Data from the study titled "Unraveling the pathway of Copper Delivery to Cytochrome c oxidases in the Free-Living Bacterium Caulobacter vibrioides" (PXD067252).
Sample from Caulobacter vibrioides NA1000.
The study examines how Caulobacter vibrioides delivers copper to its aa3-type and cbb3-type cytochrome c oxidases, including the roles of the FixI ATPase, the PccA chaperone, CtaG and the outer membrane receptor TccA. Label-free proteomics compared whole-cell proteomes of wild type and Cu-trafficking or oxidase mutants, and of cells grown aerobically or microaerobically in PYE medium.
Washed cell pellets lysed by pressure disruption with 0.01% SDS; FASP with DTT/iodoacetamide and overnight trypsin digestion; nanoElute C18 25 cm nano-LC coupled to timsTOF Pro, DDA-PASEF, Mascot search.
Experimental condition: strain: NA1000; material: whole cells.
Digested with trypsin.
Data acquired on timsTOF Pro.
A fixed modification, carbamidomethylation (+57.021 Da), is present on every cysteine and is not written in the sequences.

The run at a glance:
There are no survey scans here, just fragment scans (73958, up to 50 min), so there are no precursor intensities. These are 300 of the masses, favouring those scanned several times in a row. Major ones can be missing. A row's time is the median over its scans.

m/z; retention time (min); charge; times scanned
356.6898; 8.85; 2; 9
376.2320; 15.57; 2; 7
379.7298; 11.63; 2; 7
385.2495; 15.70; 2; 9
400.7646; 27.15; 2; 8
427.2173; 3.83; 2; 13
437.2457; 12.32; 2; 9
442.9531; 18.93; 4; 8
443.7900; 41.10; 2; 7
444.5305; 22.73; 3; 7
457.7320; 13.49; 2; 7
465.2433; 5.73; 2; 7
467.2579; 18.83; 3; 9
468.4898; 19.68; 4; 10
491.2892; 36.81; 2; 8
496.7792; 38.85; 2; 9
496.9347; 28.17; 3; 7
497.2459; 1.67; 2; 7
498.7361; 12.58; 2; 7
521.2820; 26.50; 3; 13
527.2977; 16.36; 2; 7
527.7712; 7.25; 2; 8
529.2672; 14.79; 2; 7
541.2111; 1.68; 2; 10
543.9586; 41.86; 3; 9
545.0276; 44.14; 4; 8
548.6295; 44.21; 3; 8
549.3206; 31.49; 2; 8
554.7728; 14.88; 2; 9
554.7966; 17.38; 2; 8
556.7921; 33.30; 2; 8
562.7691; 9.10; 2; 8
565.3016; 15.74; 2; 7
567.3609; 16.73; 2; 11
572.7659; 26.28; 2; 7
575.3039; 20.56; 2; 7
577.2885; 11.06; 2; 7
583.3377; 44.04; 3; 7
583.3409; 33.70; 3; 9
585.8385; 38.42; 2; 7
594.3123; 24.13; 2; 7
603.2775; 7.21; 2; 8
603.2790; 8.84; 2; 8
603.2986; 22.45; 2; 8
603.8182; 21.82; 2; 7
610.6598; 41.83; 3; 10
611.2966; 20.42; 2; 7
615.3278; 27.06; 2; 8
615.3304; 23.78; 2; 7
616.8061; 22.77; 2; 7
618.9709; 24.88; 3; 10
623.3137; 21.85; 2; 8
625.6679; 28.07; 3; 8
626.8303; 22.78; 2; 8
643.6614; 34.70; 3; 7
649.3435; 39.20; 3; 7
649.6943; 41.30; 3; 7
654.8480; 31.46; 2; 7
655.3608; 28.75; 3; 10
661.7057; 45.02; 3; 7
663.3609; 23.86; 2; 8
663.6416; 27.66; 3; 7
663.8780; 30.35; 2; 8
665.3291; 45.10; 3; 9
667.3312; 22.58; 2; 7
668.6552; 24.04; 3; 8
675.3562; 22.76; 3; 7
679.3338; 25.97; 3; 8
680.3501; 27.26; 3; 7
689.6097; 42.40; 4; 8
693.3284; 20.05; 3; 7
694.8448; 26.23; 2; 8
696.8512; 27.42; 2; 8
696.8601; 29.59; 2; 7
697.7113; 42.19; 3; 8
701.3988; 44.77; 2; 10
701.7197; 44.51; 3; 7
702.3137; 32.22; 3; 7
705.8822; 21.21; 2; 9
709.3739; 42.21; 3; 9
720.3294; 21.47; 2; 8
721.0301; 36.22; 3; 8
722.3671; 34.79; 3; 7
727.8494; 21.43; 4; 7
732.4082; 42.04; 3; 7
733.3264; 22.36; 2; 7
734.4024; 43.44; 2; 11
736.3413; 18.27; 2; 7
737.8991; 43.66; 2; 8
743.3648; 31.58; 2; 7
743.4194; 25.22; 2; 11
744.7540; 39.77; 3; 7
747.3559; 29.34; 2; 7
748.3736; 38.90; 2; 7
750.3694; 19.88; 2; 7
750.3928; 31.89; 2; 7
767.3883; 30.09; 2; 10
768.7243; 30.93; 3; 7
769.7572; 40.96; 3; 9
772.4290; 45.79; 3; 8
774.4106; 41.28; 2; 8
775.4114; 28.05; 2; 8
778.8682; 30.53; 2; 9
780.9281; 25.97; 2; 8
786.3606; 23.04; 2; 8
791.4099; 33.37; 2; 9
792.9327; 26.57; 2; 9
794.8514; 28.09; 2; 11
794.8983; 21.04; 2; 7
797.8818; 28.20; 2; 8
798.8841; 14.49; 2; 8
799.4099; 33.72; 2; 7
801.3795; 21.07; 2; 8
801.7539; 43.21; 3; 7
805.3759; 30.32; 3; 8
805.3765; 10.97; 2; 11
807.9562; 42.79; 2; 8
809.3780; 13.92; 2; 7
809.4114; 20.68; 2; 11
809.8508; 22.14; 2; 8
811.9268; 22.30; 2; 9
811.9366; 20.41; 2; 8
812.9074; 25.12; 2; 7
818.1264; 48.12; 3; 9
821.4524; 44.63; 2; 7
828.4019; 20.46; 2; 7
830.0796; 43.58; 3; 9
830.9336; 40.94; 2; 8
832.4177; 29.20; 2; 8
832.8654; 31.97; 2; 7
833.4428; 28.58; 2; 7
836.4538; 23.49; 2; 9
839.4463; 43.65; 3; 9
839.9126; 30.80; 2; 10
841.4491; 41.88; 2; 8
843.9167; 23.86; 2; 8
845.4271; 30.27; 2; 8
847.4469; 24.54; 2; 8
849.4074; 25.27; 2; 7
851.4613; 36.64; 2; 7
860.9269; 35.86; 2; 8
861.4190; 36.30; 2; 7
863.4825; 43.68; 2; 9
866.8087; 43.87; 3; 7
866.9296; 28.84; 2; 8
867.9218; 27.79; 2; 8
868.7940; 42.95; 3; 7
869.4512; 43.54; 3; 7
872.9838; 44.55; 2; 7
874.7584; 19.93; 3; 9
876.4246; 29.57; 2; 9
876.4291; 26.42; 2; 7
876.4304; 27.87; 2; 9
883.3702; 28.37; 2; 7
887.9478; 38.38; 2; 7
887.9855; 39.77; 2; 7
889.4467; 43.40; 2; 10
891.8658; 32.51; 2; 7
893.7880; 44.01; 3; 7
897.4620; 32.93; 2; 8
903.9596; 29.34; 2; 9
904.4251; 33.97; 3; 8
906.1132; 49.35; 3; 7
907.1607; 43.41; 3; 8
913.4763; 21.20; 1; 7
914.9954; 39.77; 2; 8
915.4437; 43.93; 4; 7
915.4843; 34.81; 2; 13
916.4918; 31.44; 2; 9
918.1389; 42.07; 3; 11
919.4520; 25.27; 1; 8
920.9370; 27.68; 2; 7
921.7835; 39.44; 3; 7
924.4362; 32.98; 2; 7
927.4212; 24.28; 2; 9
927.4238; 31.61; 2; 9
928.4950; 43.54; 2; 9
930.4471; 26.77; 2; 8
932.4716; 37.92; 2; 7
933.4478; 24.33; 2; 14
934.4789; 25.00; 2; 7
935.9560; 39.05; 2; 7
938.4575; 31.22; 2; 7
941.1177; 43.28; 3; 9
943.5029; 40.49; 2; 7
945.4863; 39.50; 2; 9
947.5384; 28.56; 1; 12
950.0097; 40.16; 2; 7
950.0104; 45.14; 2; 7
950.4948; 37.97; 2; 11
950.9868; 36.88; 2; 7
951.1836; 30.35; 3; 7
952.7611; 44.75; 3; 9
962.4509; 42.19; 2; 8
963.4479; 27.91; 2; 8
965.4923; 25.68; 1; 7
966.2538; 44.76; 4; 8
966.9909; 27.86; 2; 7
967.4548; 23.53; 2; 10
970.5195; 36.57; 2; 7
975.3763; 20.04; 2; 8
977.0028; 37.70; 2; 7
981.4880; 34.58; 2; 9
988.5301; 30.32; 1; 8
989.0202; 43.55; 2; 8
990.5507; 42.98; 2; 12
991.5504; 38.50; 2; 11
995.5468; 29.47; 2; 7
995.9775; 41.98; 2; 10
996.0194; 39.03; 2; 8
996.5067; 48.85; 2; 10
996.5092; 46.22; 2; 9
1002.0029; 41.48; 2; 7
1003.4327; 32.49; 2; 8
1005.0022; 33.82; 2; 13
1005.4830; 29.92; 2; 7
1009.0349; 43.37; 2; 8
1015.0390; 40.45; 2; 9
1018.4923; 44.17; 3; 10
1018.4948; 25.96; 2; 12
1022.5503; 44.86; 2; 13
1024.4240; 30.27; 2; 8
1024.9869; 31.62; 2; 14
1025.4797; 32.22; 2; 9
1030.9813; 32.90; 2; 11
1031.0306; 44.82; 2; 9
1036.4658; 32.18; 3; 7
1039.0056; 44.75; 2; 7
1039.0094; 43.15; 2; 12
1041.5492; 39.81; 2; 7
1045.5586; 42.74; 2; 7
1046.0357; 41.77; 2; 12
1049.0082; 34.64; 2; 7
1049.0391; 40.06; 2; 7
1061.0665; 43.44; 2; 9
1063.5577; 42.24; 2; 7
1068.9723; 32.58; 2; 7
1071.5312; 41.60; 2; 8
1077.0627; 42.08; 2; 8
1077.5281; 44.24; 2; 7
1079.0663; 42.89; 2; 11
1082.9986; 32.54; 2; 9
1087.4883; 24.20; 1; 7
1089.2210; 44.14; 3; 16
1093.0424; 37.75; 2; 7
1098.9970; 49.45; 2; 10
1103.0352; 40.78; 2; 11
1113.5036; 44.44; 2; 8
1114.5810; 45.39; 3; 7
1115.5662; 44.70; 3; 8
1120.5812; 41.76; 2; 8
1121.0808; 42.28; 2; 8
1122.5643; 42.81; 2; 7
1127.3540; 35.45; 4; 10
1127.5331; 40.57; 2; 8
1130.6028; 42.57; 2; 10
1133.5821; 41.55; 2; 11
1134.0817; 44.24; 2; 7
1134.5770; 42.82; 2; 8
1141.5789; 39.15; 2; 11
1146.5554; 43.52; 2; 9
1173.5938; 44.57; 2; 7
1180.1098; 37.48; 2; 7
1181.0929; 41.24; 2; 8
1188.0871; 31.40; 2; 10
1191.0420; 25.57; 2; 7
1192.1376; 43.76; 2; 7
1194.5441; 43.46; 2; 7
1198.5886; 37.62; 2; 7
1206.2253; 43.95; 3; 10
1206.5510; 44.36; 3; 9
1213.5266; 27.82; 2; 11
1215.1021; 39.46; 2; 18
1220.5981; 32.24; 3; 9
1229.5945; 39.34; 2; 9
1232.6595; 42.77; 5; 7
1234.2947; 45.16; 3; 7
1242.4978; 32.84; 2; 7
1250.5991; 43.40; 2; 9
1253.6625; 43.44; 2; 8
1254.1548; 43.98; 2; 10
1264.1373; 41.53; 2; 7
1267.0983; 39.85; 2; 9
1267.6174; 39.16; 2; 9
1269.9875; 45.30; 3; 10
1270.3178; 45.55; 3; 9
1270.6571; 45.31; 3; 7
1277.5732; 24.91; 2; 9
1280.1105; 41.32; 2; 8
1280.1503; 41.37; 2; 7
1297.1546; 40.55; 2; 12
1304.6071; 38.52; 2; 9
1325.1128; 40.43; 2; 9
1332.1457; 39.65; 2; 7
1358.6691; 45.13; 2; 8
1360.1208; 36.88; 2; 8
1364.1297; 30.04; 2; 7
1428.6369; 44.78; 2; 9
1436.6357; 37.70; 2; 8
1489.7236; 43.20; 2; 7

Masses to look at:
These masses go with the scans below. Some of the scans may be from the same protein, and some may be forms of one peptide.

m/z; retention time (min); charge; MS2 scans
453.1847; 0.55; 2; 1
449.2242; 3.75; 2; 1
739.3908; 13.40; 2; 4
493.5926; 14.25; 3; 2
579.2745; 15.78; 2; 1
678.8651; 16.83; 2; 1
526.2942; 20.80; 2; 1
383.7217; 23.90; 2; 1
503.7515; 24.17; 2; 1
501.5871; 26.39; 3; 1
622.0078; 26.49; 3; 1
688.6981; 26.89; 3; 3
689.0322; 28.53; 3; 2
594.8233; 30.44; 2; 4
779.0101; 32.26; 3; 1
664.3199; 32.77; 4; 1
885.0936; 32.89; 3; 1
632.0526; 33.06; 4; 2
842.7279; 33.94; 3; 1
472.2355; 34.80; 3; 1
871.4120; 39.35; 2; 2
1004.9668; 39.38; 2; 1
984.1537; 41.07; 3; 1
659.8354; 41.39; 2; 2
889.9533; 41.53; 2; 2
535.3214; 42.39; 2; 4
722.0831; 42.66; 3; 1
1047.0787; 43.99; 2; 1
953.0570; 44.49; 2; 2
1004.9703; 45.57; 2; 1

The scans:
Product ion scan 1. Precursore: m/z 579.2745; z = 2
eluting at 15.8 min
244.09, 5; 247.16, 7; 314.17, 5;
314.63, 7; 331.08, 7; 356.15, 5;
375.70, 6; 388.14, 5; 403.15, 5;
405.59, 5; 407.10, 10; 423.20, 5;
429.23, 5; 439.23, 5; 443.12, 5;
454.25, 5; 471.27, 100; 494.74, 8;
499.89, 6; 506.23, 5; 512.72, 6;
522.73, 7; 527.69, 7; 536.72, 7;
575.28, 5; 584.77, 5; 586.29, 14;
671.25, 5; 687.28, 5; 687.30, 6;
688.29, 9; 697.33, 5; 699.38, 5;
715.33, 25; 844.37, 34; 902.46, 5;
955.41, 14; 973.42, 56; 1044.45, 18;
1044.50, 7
First choice: LAEEEDPQAR
Certainty: 99%
From: histidine kinase (CCNA_02606, A0A0H3CCJ6)
Ion assignments:
314.17 b3
471.27 y4
522.73 y9++
586.29 y5
687.28 b6
697.33 y6-H2O
715.33 y6
844.37 y7
955.41 y8-H2O
973.42 y8
1044.45 y9

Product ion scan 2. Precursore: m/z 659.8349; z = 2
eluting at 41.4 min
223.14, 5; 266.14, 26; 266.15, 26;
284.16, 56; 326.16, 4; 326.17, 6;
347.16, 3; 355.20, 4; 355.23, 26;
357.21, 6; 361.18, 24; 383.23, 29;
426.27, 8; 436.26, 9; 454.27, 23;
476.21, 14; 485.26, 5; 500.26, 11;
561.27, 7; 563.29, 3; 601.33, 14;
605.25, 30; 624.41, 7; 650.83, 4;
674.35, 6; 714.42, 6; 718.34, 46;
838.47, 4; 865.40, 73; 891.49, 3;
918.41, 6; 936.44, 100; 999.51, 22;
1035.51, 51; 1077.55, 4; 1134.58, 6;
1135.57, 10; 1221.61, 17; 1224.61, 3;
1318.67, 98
First choice: LGGLDDFEIPSR
Certainty: 45%
Lower-ranked matches: SNVVISIEDEGR picked at isotope +1 (confidence 15%)
From: Urea carboxylase (CCNA_01905, A0A0H3C9E1), if the peptide is right
Ion assignments, assuming the first:
601.33 y5
650.83 p-H2O++
718.34 b7
1318.67 p

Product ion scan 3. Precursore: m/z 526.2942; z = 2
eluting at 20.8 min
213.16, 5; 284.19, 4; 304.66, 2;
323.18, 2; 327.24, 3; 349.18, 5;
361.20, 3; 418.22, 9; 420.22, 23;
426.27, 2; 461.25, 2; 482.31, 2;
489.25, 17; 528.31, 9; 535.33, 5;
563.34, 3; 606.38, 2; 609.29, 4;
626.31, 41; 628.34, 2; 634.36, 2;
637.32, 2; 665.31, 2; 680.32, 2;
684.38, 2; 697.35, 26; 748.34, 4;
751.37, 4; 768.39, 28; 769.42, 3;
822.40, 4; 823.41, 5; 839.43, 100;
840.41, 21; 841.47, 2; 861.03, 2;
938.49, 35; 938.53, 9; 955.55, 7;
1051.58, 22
First choice: IVAAAHAGWR
Certainty: 99%
From: Purine nucleoside phosphorylase (CCNA_00523, A0A0H3C4W1)
Ion assignments:
213.16 b2
284.19 b3
349.18 y6++
361.20 y2
418.22 y3
420.22 y8++
426.27 b5
489.25 y4
535.33 a6
563.34 b6
606.38 a7
609.29 y5-NH3
626.31 y5
634.36 b7
680.32 y6-NH3
697.35 y6
751.37 y7-NH3
768.39 y7
822.40 y8-NH3
839.43 y8
938.49 y9
1051.58 p

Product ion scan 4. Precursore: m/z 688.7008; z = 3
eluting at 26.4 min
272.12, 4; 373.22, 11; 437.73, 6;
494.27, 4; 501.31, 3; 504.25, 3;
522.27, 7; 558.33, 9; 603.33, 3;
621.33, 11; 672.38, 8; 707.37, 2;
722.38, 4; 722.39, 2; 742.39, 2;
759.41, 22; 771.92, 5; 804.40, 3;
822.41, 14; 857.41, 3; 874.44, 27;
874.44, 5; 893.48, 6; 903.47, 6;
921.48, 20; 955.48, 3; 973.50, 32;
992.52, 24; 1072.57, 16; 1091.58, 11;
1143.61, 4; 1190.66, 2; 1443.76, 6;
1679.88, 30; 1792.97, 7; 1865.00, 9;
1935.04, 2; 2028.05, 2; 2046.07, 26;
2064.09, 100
First choice: EAALHVSNVAVVDSNGKPTR
Certainty: 99%
From: Large ribosomal subunit protein uL24 (rplX, B8H4E5)
Ion assignments:
272.12 b3
373.22 y3
437.73 y8++
494.27 a5
501.31 y4
504.25 b5-H2O
522.27 b5
558.33 y5
603.33 b6-H2O
621.33 b6
672.38 y6
722.38 y14++
742.39 y7-NH3
759.41 y7
771.92 y15++
804.40 b8-H2O
822.41 b8
857.41 y8-NH3
874.44 y8
893.48 a9
903.47 b9-H2O
921.48 b9
973.50 y9
992.52 b10
1072.57 y10
1091.58 b11
1143.61 y11
1190.66 b12
1443.76 y14
1679.88 y16
1792.97 y17
1935.04 y19
2064.09 p

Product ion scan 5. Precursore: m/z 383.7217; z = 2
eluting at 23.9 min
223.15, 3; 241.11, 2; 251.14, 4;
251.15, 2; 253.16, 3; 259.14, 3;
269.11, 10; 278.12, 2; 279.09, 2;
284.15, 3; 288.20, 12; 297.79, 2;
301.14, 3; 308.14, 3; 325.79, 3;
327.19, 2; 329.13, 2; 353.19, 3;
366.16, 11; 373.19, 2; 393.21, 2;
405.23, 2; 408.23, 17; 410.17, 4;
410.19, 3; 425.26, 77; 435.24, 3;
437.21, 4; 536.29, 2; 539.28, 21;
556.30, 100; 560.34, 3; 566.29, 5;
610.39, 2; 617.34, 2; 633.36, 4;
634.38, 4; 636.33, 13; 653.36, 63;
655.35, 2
First choice: unknown

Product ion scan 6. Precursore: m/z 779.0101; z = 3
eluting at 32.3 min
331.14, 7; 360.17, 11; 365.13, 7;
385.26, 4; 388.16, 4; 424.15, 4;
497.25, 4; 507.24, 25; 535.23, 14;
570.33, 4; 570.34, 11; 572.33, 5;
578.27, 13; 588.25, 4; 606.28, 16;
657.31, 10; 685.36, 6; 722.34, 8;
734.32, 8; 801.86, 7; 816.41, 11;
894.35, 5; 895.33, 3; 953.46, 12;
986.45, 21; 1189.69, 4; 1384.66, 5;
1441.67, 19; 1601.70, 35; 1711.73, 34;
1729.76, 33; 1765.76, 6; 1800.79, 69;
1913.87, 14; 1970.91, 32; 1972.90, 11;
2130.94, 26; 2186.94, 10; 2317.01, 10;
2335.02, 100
First choice: FGCGLAQCGACTVHMDGQPIR
Certainty: 99%
From: Aerobic-type carbon monoxide dehydrogenase, small subunit CoxS (CCNA_00022, A0A0H3C536)
Ion assignments:
365.13 b3
385.26 y3
388.16 int(GCGL)
507.24 a5
535.23 b5
570.34 y5
578.27 a6
606.28 b6
657.31 y11++
685.36 y6
734.32 b7
816.41 y7
894.35 b8
953.46 y8
1384.66 y12
1441.67 y13
1601.70 y14
1711.73 y15-H2O
1729.76 y15
1800.79 y16
1913.87 y17
1970.91 y18
2130.94 y19
2335.02 p

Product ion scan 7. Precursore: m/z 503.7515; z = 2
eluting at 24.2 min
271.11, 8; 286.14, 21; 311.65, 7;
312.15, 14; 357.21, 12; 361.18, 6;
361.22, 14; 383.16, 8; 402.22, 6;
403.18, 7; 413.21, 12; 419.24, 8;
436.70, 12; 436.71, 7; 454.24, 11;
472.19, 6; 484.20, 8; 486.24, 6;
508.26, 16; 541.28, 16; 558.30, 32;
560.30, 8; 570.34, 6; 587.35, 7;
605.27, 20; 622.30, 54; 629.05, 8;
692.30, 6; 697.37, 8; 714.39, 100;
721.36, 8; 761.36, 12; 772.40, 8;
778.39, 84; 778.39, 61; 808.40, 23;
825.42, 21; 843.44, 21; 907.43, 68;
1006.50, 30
First choice: VEGVNM(ox)VSR
Certainty: 99%
From: Large ribosomal subunit protein uL24 (rplX, B8H4E5)
Ion assignments:
286.14 b3
311.65 y5++
361.18 y6++
508.26 y4
558.30 y5-CH4SO
605.27 y5-NH3
622.30 y5
714.39 y7-CH4SO
721.36 y6
761.36 y7-NH3
778.39 y7
843.44 y8-CH4SO
907.43 y8
1006.50 p

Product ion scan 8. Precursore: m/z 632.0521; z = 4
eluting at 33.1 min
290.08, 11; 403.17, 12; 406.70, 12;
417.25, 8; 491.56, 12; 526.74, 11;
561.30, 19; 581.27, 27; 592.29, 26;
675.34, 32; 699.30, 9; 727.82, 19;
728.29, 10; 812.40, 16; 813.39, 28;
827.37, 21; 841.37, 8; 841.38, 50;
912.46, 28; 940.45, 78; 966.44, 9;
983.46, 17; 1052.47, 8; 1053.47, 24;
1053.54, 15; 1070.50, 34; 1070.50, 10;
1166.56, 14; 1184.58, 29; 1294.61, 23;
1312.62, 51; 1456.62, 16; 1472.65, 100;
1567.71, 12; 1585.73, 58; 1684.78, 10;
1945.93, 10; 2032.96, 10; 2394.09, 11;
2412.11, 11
First choice: IGADHSPYVICELSGNHNGSLER
Certainty: 99%
From: NeuB-family N-acetylneuraminate synthase (CCNA_02961, A0A0H3CBW2)
Ion assignments:
403.17 int(ICE)
406.70 y7++
417.25 y3
491.56 y13+++
526.74 y10-H2O++
561.30 y5
581.27 b6
592.29 y11++
675.34 y6
727.82 y13-H2O++
812.40 y7
813.39 a8
841.38 b8
912.46 a9
940.45 b9
966.44 y9-NH3
983.46 y9
1053.47 y10-NH3
1053.54 b10
1070.50 y10
1166.56 y11-NH3
1294.61 y12-H2O
1312.62 y12
1472.65 y13
1567.71 y14-H2O
1585.73 y14
1684.78 y15
2394.09 y22-H2O
2412.11 y22

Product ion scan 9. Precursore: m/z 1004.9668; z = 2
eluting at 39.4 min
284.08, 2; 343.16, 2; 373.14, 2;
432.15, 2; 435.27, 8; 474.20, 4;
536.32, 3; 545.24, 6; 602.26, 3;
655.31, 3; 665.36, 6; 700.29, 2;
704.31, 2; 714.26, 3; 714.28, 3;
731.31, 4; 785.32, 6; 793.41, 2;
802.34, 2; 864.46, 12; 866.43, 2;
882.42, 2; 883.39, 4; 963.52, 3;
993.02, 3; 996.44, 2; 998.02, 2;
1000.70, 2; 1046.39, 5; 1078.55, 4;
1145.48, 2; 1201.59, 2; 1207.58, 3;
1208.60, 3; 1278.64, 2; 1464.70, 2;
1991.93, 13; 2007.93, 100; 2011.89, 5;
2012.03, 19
First choice: MLNDAGEAEDVAQETFLR
Certainty: 99%
From: RNA polymerase sigma factor (CCNA_02837, A0A0H3CAU3)
Ion assignments:
435.27 y3
474.20 b4
536.32 y4
545.24 b5
602.26 b6
665.36 y5
714.28 b7-NH3
731.31 b7
785.32 b8-NH3
793.41 y6
802.34 b8
864.46 y7
963.52 y8
996.44 p-NH3++
1046.39 b10
1078.55 y9
1145.48 b11
1207.58 y10
1278.64 y11
1464.70 y13

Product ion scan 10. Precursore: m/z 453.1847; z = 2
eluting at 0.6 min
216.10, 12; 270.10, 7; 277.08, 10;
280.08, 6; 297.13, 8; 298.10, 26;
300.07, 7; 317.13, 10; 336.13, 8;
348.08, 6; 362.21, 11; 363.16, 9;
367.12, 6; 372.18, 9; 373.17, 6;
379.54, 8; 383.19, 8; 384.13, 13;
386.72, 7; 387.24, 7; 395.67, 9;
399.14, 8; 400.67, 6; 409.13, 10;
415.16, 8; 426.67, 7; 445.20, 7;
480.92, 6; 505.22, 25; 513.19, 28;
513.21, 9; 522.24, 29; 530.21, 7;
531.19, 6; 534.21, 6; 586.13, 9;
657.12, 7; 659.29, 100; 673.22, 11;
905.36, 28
First choice: DMHCQSK
Certainty: 95%
From: tRNA pseudouridine synthase A (truA, B8GYF0)
Ion assignments:
362.21 y3
384.13 b3
395.67 y6++
505.22 y4-NH3
513.19 int(HCQS)
522.24 y4
659.29 y5
905.36 p

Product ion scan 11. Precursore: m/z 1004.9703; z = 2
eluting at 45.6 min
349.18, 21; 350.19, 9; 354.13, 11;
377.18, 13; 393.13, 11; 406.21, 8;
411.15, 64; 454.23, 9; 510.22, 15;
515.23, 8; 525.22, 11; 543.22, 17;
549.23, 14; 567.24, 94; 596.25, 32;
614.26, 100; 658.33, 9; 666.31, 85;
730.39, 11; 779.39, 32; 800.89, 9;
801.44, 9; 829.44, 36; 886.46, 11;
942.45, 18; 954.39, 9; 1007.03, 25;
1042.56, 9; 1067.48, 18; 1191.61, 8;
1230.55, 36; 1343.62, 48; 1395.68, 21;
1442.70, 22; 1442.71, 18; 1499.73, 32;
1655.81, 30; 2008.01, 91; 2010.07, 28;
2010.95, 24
First choice: ECGPVAPADGLYLVGVGYGD
Certainty: 99%
From: tRNA pseudouridine synthase A (truA, B8GYF0)
Ion assignments:
354.13 y3
377.18 int(GVGY)
411.15 y4
454.23 int(PADGL)
510.22 y5
515.23 a5
525.22 b5-H2O
543.22 b5
549.23 y6-H2O
567.24 y6
596.25 b6-H2O
614.26 b6
666.31 y7
779.39 y8
942.45 y9
954.39 b10
1067.48 b11
1230.55 b12
1343.62 b13
1395.68 y14
1442.70 b14
1499.73 b15
1655.81 b17

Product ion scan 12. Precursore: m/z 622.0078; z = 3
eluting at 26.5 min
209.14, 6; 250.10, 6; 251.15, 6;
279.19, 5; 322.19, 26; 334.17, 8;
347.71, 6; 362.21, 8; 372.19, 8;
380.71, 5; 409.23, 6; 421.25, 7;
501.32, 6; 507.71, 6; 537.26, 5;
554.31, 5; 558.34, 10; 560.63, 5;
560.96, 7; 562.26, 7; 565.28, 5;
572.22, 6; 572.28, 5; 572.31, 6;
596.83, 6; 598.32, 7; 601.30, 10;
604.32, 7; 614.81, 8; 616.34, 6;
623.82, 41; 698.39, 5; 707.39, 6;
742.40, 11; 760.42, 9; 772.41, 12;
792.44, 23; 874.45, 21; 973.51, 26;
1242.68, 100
Relative to scan 4, the neutral mass is about 200.08 Da lighter. Recurring here: that scan's y4, y5, y8 and y9. Moved by the same mass: that scan's b5 to 322.19 (b3 here), b6 to 421.25 (b4 here), b10 to 792.44 (b8 here).
First choice: ALHVSNVAVVDSNGKPTR
Certainty: 99%
From: Large ribosomal subunit protein uL24 (rplX, B8H4E5)
Ion assignments:
322.19 b3
372.19 int(SNVA)
421.25 b4
501.32 y4
558.34 y5
560.63 y16+++
572.31 y11++
596.83 b12++
604.32 b6-H2O
616.34 p-NH3+++
742.40 y7-NH3
792.44 b8
874.45 y8
973.51 y9
1242.68 y12

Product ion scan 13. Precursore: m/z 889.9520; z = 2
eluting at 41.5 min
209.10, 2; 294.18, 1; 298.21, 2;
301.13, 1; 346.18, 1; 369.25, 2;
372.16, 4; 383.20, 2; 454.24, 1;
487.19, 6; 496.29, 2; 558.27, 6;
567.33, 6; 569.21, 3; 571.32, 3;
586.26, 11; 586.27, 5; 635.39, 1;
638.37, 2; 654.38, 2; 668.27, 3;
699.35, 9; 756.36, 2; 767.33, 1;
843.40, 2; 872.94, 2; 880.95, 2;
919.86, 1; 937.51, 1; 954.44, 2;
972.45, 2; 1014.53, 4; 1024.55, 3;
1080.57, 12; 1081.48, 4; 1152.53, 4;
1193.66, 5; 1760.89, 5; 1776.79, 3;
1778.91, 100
First choice: AHYDVLGSEATSLLFR
Certainty: 99%
From: NeuB-family N-acetylneuraminate synthase (CCNA_02961, A0A0H3CBW2)
Ion assignments:
209.10 b2
372.16 b3
487.19 b4
558.27 a5
586.26 b5
635.39 y5
699.35 b6
756.36 b7
843.40 b8
880.95 p-H2O++
954.44 b9-H2O
972.45 b9
1080.57 y10
1193.66 y11
1778.91 p

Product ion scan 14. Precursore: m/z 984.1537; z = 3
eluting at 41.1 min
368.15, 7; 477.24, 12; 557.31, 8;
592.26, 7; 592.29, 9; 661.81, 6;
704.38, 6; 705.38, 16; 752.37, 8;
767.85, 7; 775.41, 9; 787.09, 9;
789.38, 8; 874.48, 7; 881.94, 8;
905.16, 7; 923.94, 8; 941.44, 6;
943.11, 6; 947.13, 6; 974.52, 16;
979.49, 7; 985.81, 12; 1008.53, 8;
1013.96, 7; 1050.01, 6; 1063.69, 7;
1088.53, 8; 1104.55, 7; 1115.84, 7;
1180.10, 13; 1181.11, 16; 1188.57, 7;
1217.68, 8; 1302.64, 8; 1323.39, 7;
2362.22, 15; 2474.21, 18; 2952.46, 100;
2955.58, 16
First choice: LYAEDPAQDYRPSAGVLTEVAFPEGVR
Certainty: 90%
From: Urea carboxylase (CCNA_01905, A0A0H3C9E1)
Ion assignments:
477.24 b4
557.31 y5
592.26 b5
661.81 b11++
704.38 y6
775.41 y7
874.48 y8
923.94 b17++
974.52 y18++
1088.53 b20++
1104.55 y10
1180.10 y22++
1188.57 b22-H2O++
2474.21 y23

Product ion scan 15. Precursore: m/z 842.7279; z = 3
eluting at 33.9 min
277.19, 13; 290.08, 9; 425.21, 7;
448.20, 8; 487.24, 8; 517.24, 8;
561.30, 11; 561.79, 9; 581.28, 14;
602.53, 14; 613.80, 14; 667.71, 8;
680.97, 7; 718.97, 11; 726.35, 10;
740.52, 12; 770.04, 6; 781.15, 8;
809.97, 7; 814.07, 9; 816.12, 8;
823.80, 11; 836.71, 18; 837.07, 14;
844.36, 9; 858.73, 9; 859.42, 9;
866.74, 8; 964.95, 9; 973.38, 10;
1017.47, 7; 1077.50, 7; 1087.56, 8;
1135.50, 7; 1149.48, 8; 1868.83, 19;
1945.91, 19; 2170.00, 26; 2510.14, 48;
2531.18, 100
First choice: no peptide assigned

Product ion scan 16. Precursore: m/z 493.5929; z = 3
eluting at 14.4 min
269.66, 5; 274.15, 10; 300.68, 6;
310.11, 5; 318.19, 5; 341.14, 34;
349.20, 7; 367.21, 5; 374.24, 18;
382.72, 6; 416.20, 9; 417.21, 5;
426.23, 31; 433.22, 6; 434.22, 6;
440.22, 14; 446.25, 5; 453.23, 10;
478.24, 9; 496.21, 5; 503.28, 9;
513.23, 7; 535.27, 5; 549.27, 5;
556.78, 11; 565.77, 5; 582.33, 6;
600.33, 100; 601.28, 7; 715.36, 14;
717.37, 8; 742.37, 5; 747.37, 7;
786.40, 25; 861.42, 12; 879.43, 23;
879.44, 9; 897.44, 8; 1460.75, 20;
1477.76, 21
First choice: HTKPTQADPQ(deam)GGIK
Certainty: 90%
From: Large ribosomal subunit protein uL24 (rplX, B8H4E5)
Ion assignments:
274.15 b5-H2O++
300.68 y6++
341.14 int(PQ(deam)GG)
349.20 b3-H2O
367.21 b3
374.24 y4
440.22 b8++
446.25 b4-H2O
503.28 y5
513.23 int(PTQAD)
556.78 y11++
600.33 y6
601.28 b12-H2O++
715.36 y7
747.37 b7-NH3
786.40 y8
861.42 b8-H2O
879.44 b8
897.44 y9-NH3

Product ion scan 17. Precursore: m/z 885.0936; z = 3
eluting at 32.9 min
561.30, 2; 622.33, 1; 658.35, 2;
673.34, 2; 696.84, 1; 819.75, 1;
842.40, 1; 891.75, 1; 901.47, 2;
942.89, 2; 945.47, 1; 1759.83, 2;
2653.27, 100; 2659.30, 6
First choice: KIGADHSPYVICELSGNHNGSLER
Certainty: 60%
From: NeuB-family N-acetylneuraminate synthase (CCNA_02961, A0A0H3CBW2), if the peptide is right
Ion assignments:
561.30 y5
622.33 b6
842.40 y23+++
2653.27 p

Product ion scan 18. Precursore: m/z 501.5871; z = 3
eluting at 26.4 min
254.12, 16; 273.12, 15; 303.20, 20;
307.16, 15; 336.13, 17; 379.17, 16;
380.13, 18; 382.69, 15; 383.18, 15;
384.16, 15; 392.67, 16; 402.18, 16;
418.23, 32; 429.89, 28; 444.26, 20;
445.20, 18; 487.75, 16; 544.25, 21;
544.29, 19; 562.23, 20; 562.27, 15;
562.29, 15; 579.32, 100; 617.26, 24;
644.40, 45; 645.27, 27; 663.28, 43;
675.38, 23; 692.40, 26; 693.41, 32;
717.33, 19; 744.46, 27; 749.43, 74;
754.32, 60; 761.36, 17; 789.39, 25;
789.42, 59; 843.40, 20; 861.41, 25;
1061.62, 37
First choice: TGGHYTHGLGAYLR
Certainty: 90%
From: histidine kinase (CCNA_02606, A0A0H3CCJ6)
Ion assignments:
429.89 y11+++
562.29 y5-NH3
579.32 y5
617.26 b6
675.38 y6-NH3
692.40 y6
749.43 y7
754.32 b7

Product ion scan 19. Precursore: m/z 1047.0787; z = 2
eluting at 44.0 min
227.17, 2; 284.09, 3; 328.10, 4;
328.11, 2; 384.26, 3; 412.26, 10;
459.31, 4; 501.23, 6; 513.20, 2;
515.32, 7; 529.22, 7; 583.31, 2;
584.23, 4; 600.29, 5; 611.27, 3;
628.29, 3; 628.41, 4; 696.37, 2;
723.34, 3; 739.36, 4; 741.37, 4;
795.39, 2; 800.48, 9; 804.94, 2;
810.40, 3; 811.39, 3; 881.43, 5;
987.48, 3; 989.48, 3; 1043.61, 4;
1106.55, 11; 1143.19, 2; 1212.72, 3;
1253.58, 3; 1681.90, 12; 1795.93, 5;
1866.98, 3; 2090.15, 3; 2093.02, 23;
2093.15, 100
First choice: LLANPDDAAGLEITALGPTLK
Certainty: 90%
From: Urea carboxylase (CCNA_01905, A0A0H3C9E1)
Ion assignments:
227.17 b2
328.11 int(PDD)
412.26 b4
515.32 y5
628.41 y6
739.36 b7
800.48 y8
810.40 b8
881.43 b9
1212.72 y12
1681.90 y17
1795.93 y18
1866.98 y19
2093.15 p

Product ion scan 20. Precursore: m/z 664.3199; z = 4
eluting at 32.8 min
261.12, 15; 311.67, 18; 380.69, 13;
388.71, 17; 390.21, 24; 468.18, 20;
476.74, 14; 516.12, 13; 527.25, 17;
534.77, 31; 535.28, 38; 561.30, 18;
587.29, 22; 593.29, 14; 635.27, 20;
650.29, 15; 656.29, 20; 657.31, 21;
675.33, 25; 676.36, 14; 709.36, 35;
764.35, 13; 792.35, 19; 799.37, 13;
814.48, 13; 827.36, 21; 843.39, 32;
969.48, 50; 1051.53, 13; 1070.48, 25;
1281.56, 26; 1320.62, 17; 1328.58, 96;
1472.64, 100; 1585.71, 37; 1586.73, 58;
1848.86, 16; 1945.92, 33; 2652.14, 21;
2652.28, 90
First choice: KIGADHSPYVICELSGN(deam)HNGSLER
Certainty: 35%
Lower-ranked matches: KIGADHSPYVICELSGNHN(deam)GSLER (confidence 20%)
From: NeuB-family N-acetylneuraminate synthase (CCNA_02961, A0A0H3CBW2), if the peptide is right
Ion assignments, assuming the first:
311.67 b6++
476.74 b9-NH3++
527.25 y10-H2O++
534.77 b10++
535.28 b10++ 13C
561.30 y5
657.31 y12++
675.33 y6
709.36 b7
843.39 y15++
969.48 b9
1051.53 b10-NH3
1586.73 y14
1848.86 y16
1945.92 y17

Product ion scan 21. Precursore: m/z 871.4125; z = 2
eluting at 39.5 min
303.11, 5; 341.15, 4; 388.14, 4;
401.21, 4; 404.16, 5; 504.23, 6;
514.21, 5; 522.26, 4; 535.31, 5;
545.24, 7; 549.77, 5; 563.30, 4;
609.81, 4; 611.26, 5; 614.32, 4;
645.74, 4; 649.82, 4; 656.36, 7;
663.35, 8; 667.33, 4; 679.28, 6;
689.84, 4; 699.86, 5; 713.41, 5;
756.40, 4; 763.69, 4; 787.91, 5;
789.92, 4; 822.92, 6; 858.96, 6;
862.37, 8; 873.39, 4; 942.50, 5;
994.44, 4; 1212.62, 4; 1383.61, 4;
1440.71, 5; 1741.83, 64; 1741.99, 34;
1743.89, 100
First choice: CAATGAFDDLVYVSPR
Certainty: 90%
From: DNA repair protein RecO (recO, B8GVD0)
Ion assignments:
303.11 b3
404.16 b4
514.21 b6-H2O
679.28 b7
1383.61 b13
1741.83 p

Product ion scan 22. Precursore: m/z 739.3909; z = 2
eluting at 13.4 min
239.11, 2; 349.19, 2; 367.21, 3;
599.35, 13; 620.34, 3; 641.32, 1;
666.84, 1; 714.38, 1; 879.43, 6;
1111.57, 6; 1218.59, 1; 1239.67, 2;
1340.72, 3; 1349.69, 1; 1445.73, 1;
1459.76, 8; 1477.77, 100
Against scan 16, the neutral mass is about 0.99 Da lighter. The peaks in common include scan 16's b3 and b8. Shifted by that mass: scan 16's y6 to 599.35, y7 to 714.38.
First choice: HTKPTQADPQGGIK
Certainty: 90%
From: Large ribosomal subunit protein uL24 (rplX, B8H4E5)
Ion assignments:
239.11 b2
349.19 b3-H2O
367.21 b3
599.35 y6
620.34 y12++
714.38 y7
879.43 b8
1111.57 y11
1218.59 b12
1239.67 y12
1340.72 y13
1477.77 p

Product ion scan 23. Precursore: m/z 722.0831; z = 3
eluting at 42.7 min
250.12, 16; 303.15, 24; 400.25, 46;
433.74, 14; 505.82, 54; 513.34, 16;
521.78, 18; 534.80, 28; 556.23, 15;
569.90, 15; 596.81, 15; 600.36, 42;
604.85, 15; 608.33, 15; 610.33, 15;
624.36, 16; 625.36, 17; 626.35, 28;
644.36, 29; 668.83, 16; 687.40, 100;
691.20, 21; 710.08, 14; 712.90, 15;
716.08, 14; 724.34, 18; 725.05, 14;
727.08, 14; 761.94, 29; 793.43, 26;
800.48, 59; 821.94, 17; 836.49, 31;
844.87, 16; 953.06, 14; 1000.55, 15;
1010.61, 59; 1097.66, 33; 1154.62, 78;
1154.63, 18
First choice: MKTPALPTVQSPLLSSLPGVK
Certainty: 99%
From: Purine nucleoside phosphorylase (CCNA_00523, A0A0H3C4W1)
Ion assignments:
400.25 y4
505.82 y10++
513.34 y5
600.36 y6
604.85 y12-NH3++
624.36 b6-H2O
626.35 b12++
687.40 y7
716.08 p-H2O+++
761.94 y15++
800.48 y8
953.06 y19++
1000.55 b20-H2O++
1010.61 y10
1097.66 y11
1154.62 b11

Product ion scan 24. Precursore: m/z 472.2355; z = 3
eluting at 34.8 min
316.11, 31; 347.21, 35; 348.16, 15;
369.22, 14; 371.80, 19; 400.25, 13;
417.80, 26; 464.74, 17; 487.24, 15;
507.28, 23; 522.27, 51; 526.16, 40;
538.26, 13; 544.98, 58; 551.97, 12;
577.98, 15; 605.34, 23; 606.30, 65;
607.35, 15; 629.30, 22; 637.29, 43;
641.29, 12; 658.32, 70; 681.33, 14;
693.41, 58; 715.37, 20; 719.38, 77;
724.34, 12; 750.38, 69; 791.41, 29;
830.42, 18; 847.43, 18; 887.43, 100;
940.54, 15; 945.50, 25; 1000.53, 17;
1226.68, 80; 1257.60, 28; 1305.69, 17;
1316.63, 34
First choice: VGEEIHLDFEAR
Certainty: 99%
From: tRNA pseudouridine synthase A (truA, B8GYF0)
Ion assignments:
316.11 int(GEE)
522.27 y4
637.29 y5
658.32 y11++
750.38 y6
887.43 y7
1000.53 y8

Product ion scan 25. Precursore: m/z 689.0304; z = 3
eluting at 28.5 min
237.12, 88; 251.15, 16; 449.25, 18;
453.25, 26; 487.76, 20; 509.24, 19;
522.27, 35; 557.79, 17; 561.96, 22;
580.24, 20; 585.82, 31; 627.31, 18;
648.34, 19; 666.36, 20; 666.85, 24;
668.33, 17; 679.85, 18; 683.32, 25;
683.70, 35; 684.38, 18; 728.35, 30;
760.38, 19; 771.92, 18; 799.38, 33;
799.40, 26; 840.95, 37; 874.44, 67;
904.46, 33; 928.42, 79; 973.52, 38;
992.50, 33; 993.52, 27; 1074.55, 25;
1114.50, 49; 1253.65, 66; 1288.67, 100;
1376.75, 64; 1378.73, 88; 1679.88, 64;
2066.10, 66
First choice: EAALHVSN(deam)VAVVDSNGKPTR
Certainty: 15%
Lower-ranked matches: EAALHVSNVAVVDSNGKPTR picked at isotope +1 (confidence 15%)
From: Large ribosomal subunit protein uL24 (rplX, B8H4E5), if the peptide is right
Ion assignments, assuming the first:
522.27 b5
874.44 y8
904.46 b9-H2O
973.52 y9
1074.55 b11-H2O
1288.67 b13-H2O

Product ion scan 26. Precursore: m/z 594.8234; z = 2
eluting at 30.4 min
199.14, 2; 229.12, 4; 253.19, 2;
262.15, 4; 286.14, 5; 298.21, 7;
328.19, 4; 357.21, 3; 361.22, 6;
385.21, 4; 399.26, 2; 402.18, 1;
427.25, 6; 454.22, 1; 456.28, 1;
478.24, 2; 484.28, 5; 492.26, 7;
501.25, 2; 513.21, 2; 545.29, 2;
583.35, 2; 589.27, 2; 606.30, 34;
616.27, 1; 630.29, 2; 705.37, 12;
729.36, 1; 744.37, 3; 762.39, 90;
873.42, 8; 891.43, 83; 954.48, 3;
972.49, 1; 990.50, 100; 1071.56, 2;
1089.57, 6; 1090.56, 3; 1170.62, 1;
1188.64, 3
First choice: VVVEGVNMVSR
Certainty: 99%
From: Large ribosomal subunit protein uL24 (rplX, B8H4E5)
Ion assignments:
199.14 b2
229.12 int(VE)
262.15 y2
286.14 int(VEG)
298.21 b3
328.19 int(VVE)
361.22 y3
385.21 int(VVEG)
399.26 a4
402.18 int(GVNM)
427.25 b4
456.28 a5
484.28 b5
492.26 y4
545.29 y10++
583.35 b6
589.27 y5-NH3
606.30 y5
705.37 y6
762.39 y7
873.42 y8-H2O
891.43 y8
972.49 y9-H2O
990.50 y9
1071.56 y10-H2O
1089.57 y10
1188.64 p

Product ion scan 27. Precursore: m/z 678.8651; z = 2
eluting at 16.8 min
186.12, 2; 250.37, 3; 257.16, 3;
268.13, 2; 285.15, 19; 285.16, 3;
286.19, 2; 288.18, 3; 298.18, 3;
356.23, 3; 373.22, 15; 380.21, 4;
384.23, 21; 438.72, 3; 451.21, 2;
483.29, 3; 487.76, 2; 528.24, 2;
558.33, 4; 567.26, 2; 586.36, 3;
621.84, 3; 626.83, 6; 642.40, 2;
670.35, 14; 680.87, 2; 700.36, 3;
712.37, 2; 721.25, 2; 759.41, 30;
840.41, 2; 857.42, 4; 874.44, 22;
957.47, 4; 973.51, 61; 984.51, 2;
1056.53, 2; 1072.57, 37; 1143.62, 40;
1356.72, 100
Relative to scan 12, the neutral mass is about 507.29 Da lighter. Shared peaks include that scan's y5, y8 and y9. Shifted by that mass: that scan's b8 to 285.15 (b3 here).
First choice: NVAVVDSNGKPTR
Certainty: 99%
From: Large ribosomal subunit protein uL24 (rplX, B8H4E5)
Ion assignments:
186.12 a2
257.16 a3
268.13 b3-NH3
285.15 b3
356.23 a4
373.22 y3
380.21 y7++
384.23 b4
483.29 b5
558.33 y5
621.84 y12++
670.35 p-NH3++
759.41 y7
857.42 y8-NH3
874.44 y8
973.51 y9
984.51 b10
1072.57 y10
1143.62 y11
1356.72 p

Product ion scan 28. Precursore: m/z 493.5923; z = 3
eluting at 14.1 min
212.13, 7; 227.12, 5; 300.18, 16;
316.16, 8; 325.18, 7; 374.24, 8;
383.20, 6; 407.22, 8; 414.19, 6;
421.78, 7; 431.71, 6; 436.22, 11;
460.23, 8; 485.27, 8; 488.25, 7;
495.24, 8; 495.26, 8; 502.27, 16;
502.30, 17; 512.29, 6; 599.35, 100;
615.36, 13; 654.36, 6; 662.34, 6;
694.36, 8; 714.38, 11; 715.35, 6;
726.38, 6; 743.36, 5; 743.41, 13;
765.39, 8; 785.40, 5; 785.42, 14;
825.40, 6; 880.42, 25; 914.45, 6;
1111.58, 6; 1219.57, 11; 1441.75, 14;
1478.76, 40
Relative to scan 22, the neutral mass is about 0.99 Da heavier. Shared peaks include scan 22's y6 and y7. Moved by the same mass: scan 22's b8 to 880.42, b12 to 1219.57.
First choice: HTKPTQ(deam)ADPQGGIK
Certainty: 95%
From: Large ribosomal subunit protein uL24 (rplX, B8H4E5)
Ion assignments:
300.18 y6++
374.24 y4
383.20 b7++
431.71 b8-H2O++
485.27 y5-NH3
502.30 y5
599.35 y6
662.34 y13-H2O++
694.36 b6
714.38 y7
765.39 b7
785.42 y8
880.42 b8
914.45 y9
1219.57 b12
1478.76 p

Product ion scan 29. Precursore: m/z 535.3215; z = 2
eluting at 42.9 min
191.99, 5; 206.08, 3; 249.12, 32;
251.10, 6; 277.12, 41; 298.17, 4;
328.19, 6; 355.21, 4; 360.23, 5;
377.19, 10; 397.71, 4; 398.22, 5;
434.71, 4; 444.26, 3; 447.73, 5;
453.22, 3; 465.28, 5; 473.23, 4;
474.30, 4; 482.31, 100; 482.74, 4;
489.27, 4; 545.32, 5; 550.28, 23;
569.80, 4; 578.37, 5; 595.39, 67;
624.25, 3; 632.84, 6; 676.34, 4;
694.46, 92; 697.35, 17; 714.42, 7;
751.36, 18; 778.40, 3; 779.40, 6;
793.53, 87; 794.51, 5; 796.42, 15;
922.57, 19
First choice: FEVVLPLPR
Certainty: 99%
From: histidine kinase (CCNA_02606, A0A0H3CCJ6)
Ion assignments:
249.12 a2
277.12 b2
328.19 int(EVV)
465.28 y4-NH3
482.31 y4
578.37 y5-NH3
595.39 y5
694.46 y6
793.53 y7
922.57 y8

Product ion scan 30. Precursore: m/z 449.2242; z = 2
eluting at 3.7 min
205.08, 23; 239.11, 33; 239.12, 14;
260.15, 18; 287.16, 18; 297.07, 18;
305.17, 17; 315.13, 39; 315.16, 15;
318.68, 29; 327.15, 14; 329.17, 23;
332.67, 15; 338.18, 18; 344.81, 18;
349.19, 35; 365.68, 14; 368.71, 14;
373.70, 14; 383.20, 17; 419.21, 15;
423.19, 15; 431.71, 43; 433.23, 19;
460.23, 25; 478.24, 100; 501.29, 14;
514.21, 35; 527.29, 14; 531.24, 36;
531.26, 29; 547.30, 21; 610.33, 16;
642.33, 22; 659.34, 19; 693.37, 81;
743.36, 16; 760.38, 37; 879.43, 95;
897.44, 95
Compared with scan 22, this peptide measures about 580.33 Da lighter. Recurring here: scan 22's b2. Shifted by that mass: scan 22's y11 to 531.24 (y5 here), y12 to 659.34 (y6 here), y13 to 760.38 (y7 here).
First choice: HTKPTQAD
Certainty: 98%
From: Large ribosomal subunit protein uL24 (rplX, B8H4E5)
Ion assignments:
205.08 y2
239.11 b2
315.13 y3-H2O
338.18 b6-H2O++
349.19 b3-H2O
373.70 b7-H2O++
514.21 y5-NH3
531.24 y5
547.30 b5-H2O
659.34 y6
693.37 b6
743.36 y7-NH3
760.38 y7
897.44 p

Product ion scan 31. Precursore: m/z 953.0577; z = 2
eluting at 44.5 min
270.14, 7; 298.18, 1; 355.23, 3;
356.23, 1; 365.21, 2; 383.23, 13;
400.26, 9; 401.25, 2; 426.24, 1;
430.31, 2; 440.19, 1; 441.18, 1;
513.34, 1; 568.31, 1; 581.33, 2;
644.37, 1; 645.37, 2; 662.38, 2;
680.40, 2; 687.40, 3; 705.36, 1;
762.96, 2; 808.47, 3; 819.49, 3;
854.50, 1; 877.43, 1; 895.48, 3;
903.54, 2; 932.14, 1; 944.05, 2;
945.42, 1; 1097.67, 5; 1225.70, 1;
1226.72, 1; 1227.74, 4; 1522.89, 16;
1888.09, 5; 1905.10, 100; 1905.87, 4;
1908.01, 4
Compared with scan 23, the neutral mass is about 259.13 Da lighter. Shared peaks include that scan's y4, y5, y7 and y11. Shifted by that mass: scan 23's b11 to 895.48 (b9 here).
First choice: TPALPTVQSPLLSSLPGVK
Certainty: 99%
From: Purine nucleoside phosphorylase (CCNA_00523, A0A0H3C4W1)
Ion assignments:
270.14 b3
298.18 int(PTV)
355.23 a4
365.21 b4-H2O
383.23 b4
400.26 y4
426.24 int(PTVQ)
513.34 y5
581.33 b6
662.38 b7-H2O
680.40 b7
687.40 y7
808.47 b8
895.48 b9
944.05 p-H2O++
1097.67 y11
1225.70 y12
1522.89 y15
1905.10 p

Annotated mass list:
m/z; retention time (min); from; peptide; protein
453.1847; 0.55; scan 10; DMHCQSK; truA
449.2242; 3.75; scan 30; HTKPTQAD; rplX
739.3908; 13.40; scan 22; HTKPTQADPQGGIK; rplX
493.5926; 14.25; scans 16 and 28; HTKPTQ(deam)ADPQGGIK; rplX
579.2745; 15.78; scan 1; LAEEEDPQAR; histidine kinase (A0A0H3CCJ6)
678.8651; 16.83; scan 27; NVAVVDSNGKPTR; rplX
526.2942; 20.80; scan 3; IVAAAHAGWR; Purine nucleoside phosphorylase (A0A0H3C4W1)
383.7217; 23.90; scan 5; unknown; -
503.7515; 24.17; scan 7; VEGVNM(ox)VSR; rplX
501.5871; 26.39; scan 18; TGGHYTHGLGAYLR; histidine kinase (A0A0H3CCJ6)
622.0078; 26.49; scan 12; ALHVSNVAVVDSNGKPTR; rplX
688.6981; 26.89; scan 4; EAALHVSNVAVVDSNGKPTR; rplX
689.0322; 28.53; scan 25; EAALHVSN(deam)VAVVDSNGKPTR (only a guess); rplX, if the peptide is right
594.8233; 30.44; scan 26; VVVEGVNMVSR; rplX
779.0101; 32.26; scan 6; FGCGLAQCGACTVHMDGQPIR; Aerobic-type carbon monoxide dehydrogenase, small subunit CoxS (A0A0H3C536)
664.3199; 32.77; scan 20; KIGADHSPYVICELSGN(deam)HNGSLER (only a guess); NeuB-family N-acetylneuraminate synthase (A0A0H3CBW2), if the peptide is right
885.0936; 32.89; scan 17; KIGADHSPYVICELSGNHNGSLER (uncertain); NeuB-family N-acetylneuraminate synthase (A0A0H3CBW2), if the peptide is right
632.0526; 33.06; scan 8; IGADHSPYVICELSGNHNGSLER; NeuB-family N-acetylneuraminate synthase (A0A0H3CBW2)
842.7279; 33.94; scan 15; unknown; -
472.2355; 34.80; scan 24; VGEEIHLDFEAR; truA
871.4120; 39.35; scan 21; CAATGAFDDLVYVSPR; recO
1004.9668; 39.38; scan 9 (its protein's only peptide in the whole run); MLNDAGEAEDVAQETFLR; RNA polymerase sigma factor (A0A0H3CAU3) (rests on one peptide)
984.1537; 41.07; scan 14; LYAEDPAQDYRPSAGVLTEVAFPEGVR; Urea carboxylase (A0A0H3C9E1)
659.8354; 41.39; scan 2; LGGLDDFEIPSR (only a guess); Urea carboxylase (A0A0H3C9E1), if the peptide is right
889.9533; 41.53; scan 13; AHYDVLGSEATSLLFR; NeuB-family N-acetylneuraminate synthase (A0A0H3CBW2)
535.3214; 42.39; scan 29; FEVVLPLPR; histidine kinase (A0A0H3CCJ6)
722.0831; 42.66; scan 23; MKTPALPTVQSPLLSSLPGVK; Purine nucleoside phosphorylase (A0A0H3C4W1)
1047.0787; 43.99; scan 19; LLANPDDAAGLEITALGPTLK; Urea carboxylase (A0A0H3C9E1)
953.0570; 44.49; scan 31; TPALPTVQSPLLSSLPGVK; Purine nucleoside phosphorylase (A0A0H3C4W1)
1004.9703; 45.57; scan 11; ECGPVAPADGLYLVGVGYGD; truA

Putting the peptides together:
- Scans 1, 18 and 29: 3 peptides of histidine kinase (CCNA_02606, A0A0H3CCJ6). These scans cover residues 135-148, 501-510 and 690-698 of its 839 residues.
- Scans 3, 23 and 31: 3 peptides of Purine nucleoside phosphorylase (CCNA_00523, A0A0H3C4W1). These scans cover residues 1-21 and 126-135 of its 261 residues.
- Scans 4, 7, 12, 16, 22, 26, 27, 28 and 30: 7 peptides of Large ribosomal subunit protein uL24 (rplX, B8H4E5). These scans cover residues 35-59 and 62-81 of its 104 residues. Scan 25 may belong here too.
- Scans 8 and 13: 2 peptides of NeuB-family N-acetylneuraminate synthase (CCNA_02961, A0A0H3CBW2). These scans cover residues 19-41 and 283-298 of its 356 residues. Scans 17 and 20 may belong here too.
- Scans 10, 11 and 24: 3 peptides of tRNA pseudouridine synthase A (truA, B8GYF0). These scans cover residues 159-165, 179-190 and 228-247 of its 247 residues.
- Scans 14 and 19: 2 peptides of Urea carboxylase (CCNA_01905, A0A0H3C9E1). These scans cover residues 339-365 and 491-511 of its 1207 residues. Scan 2 may belong here too.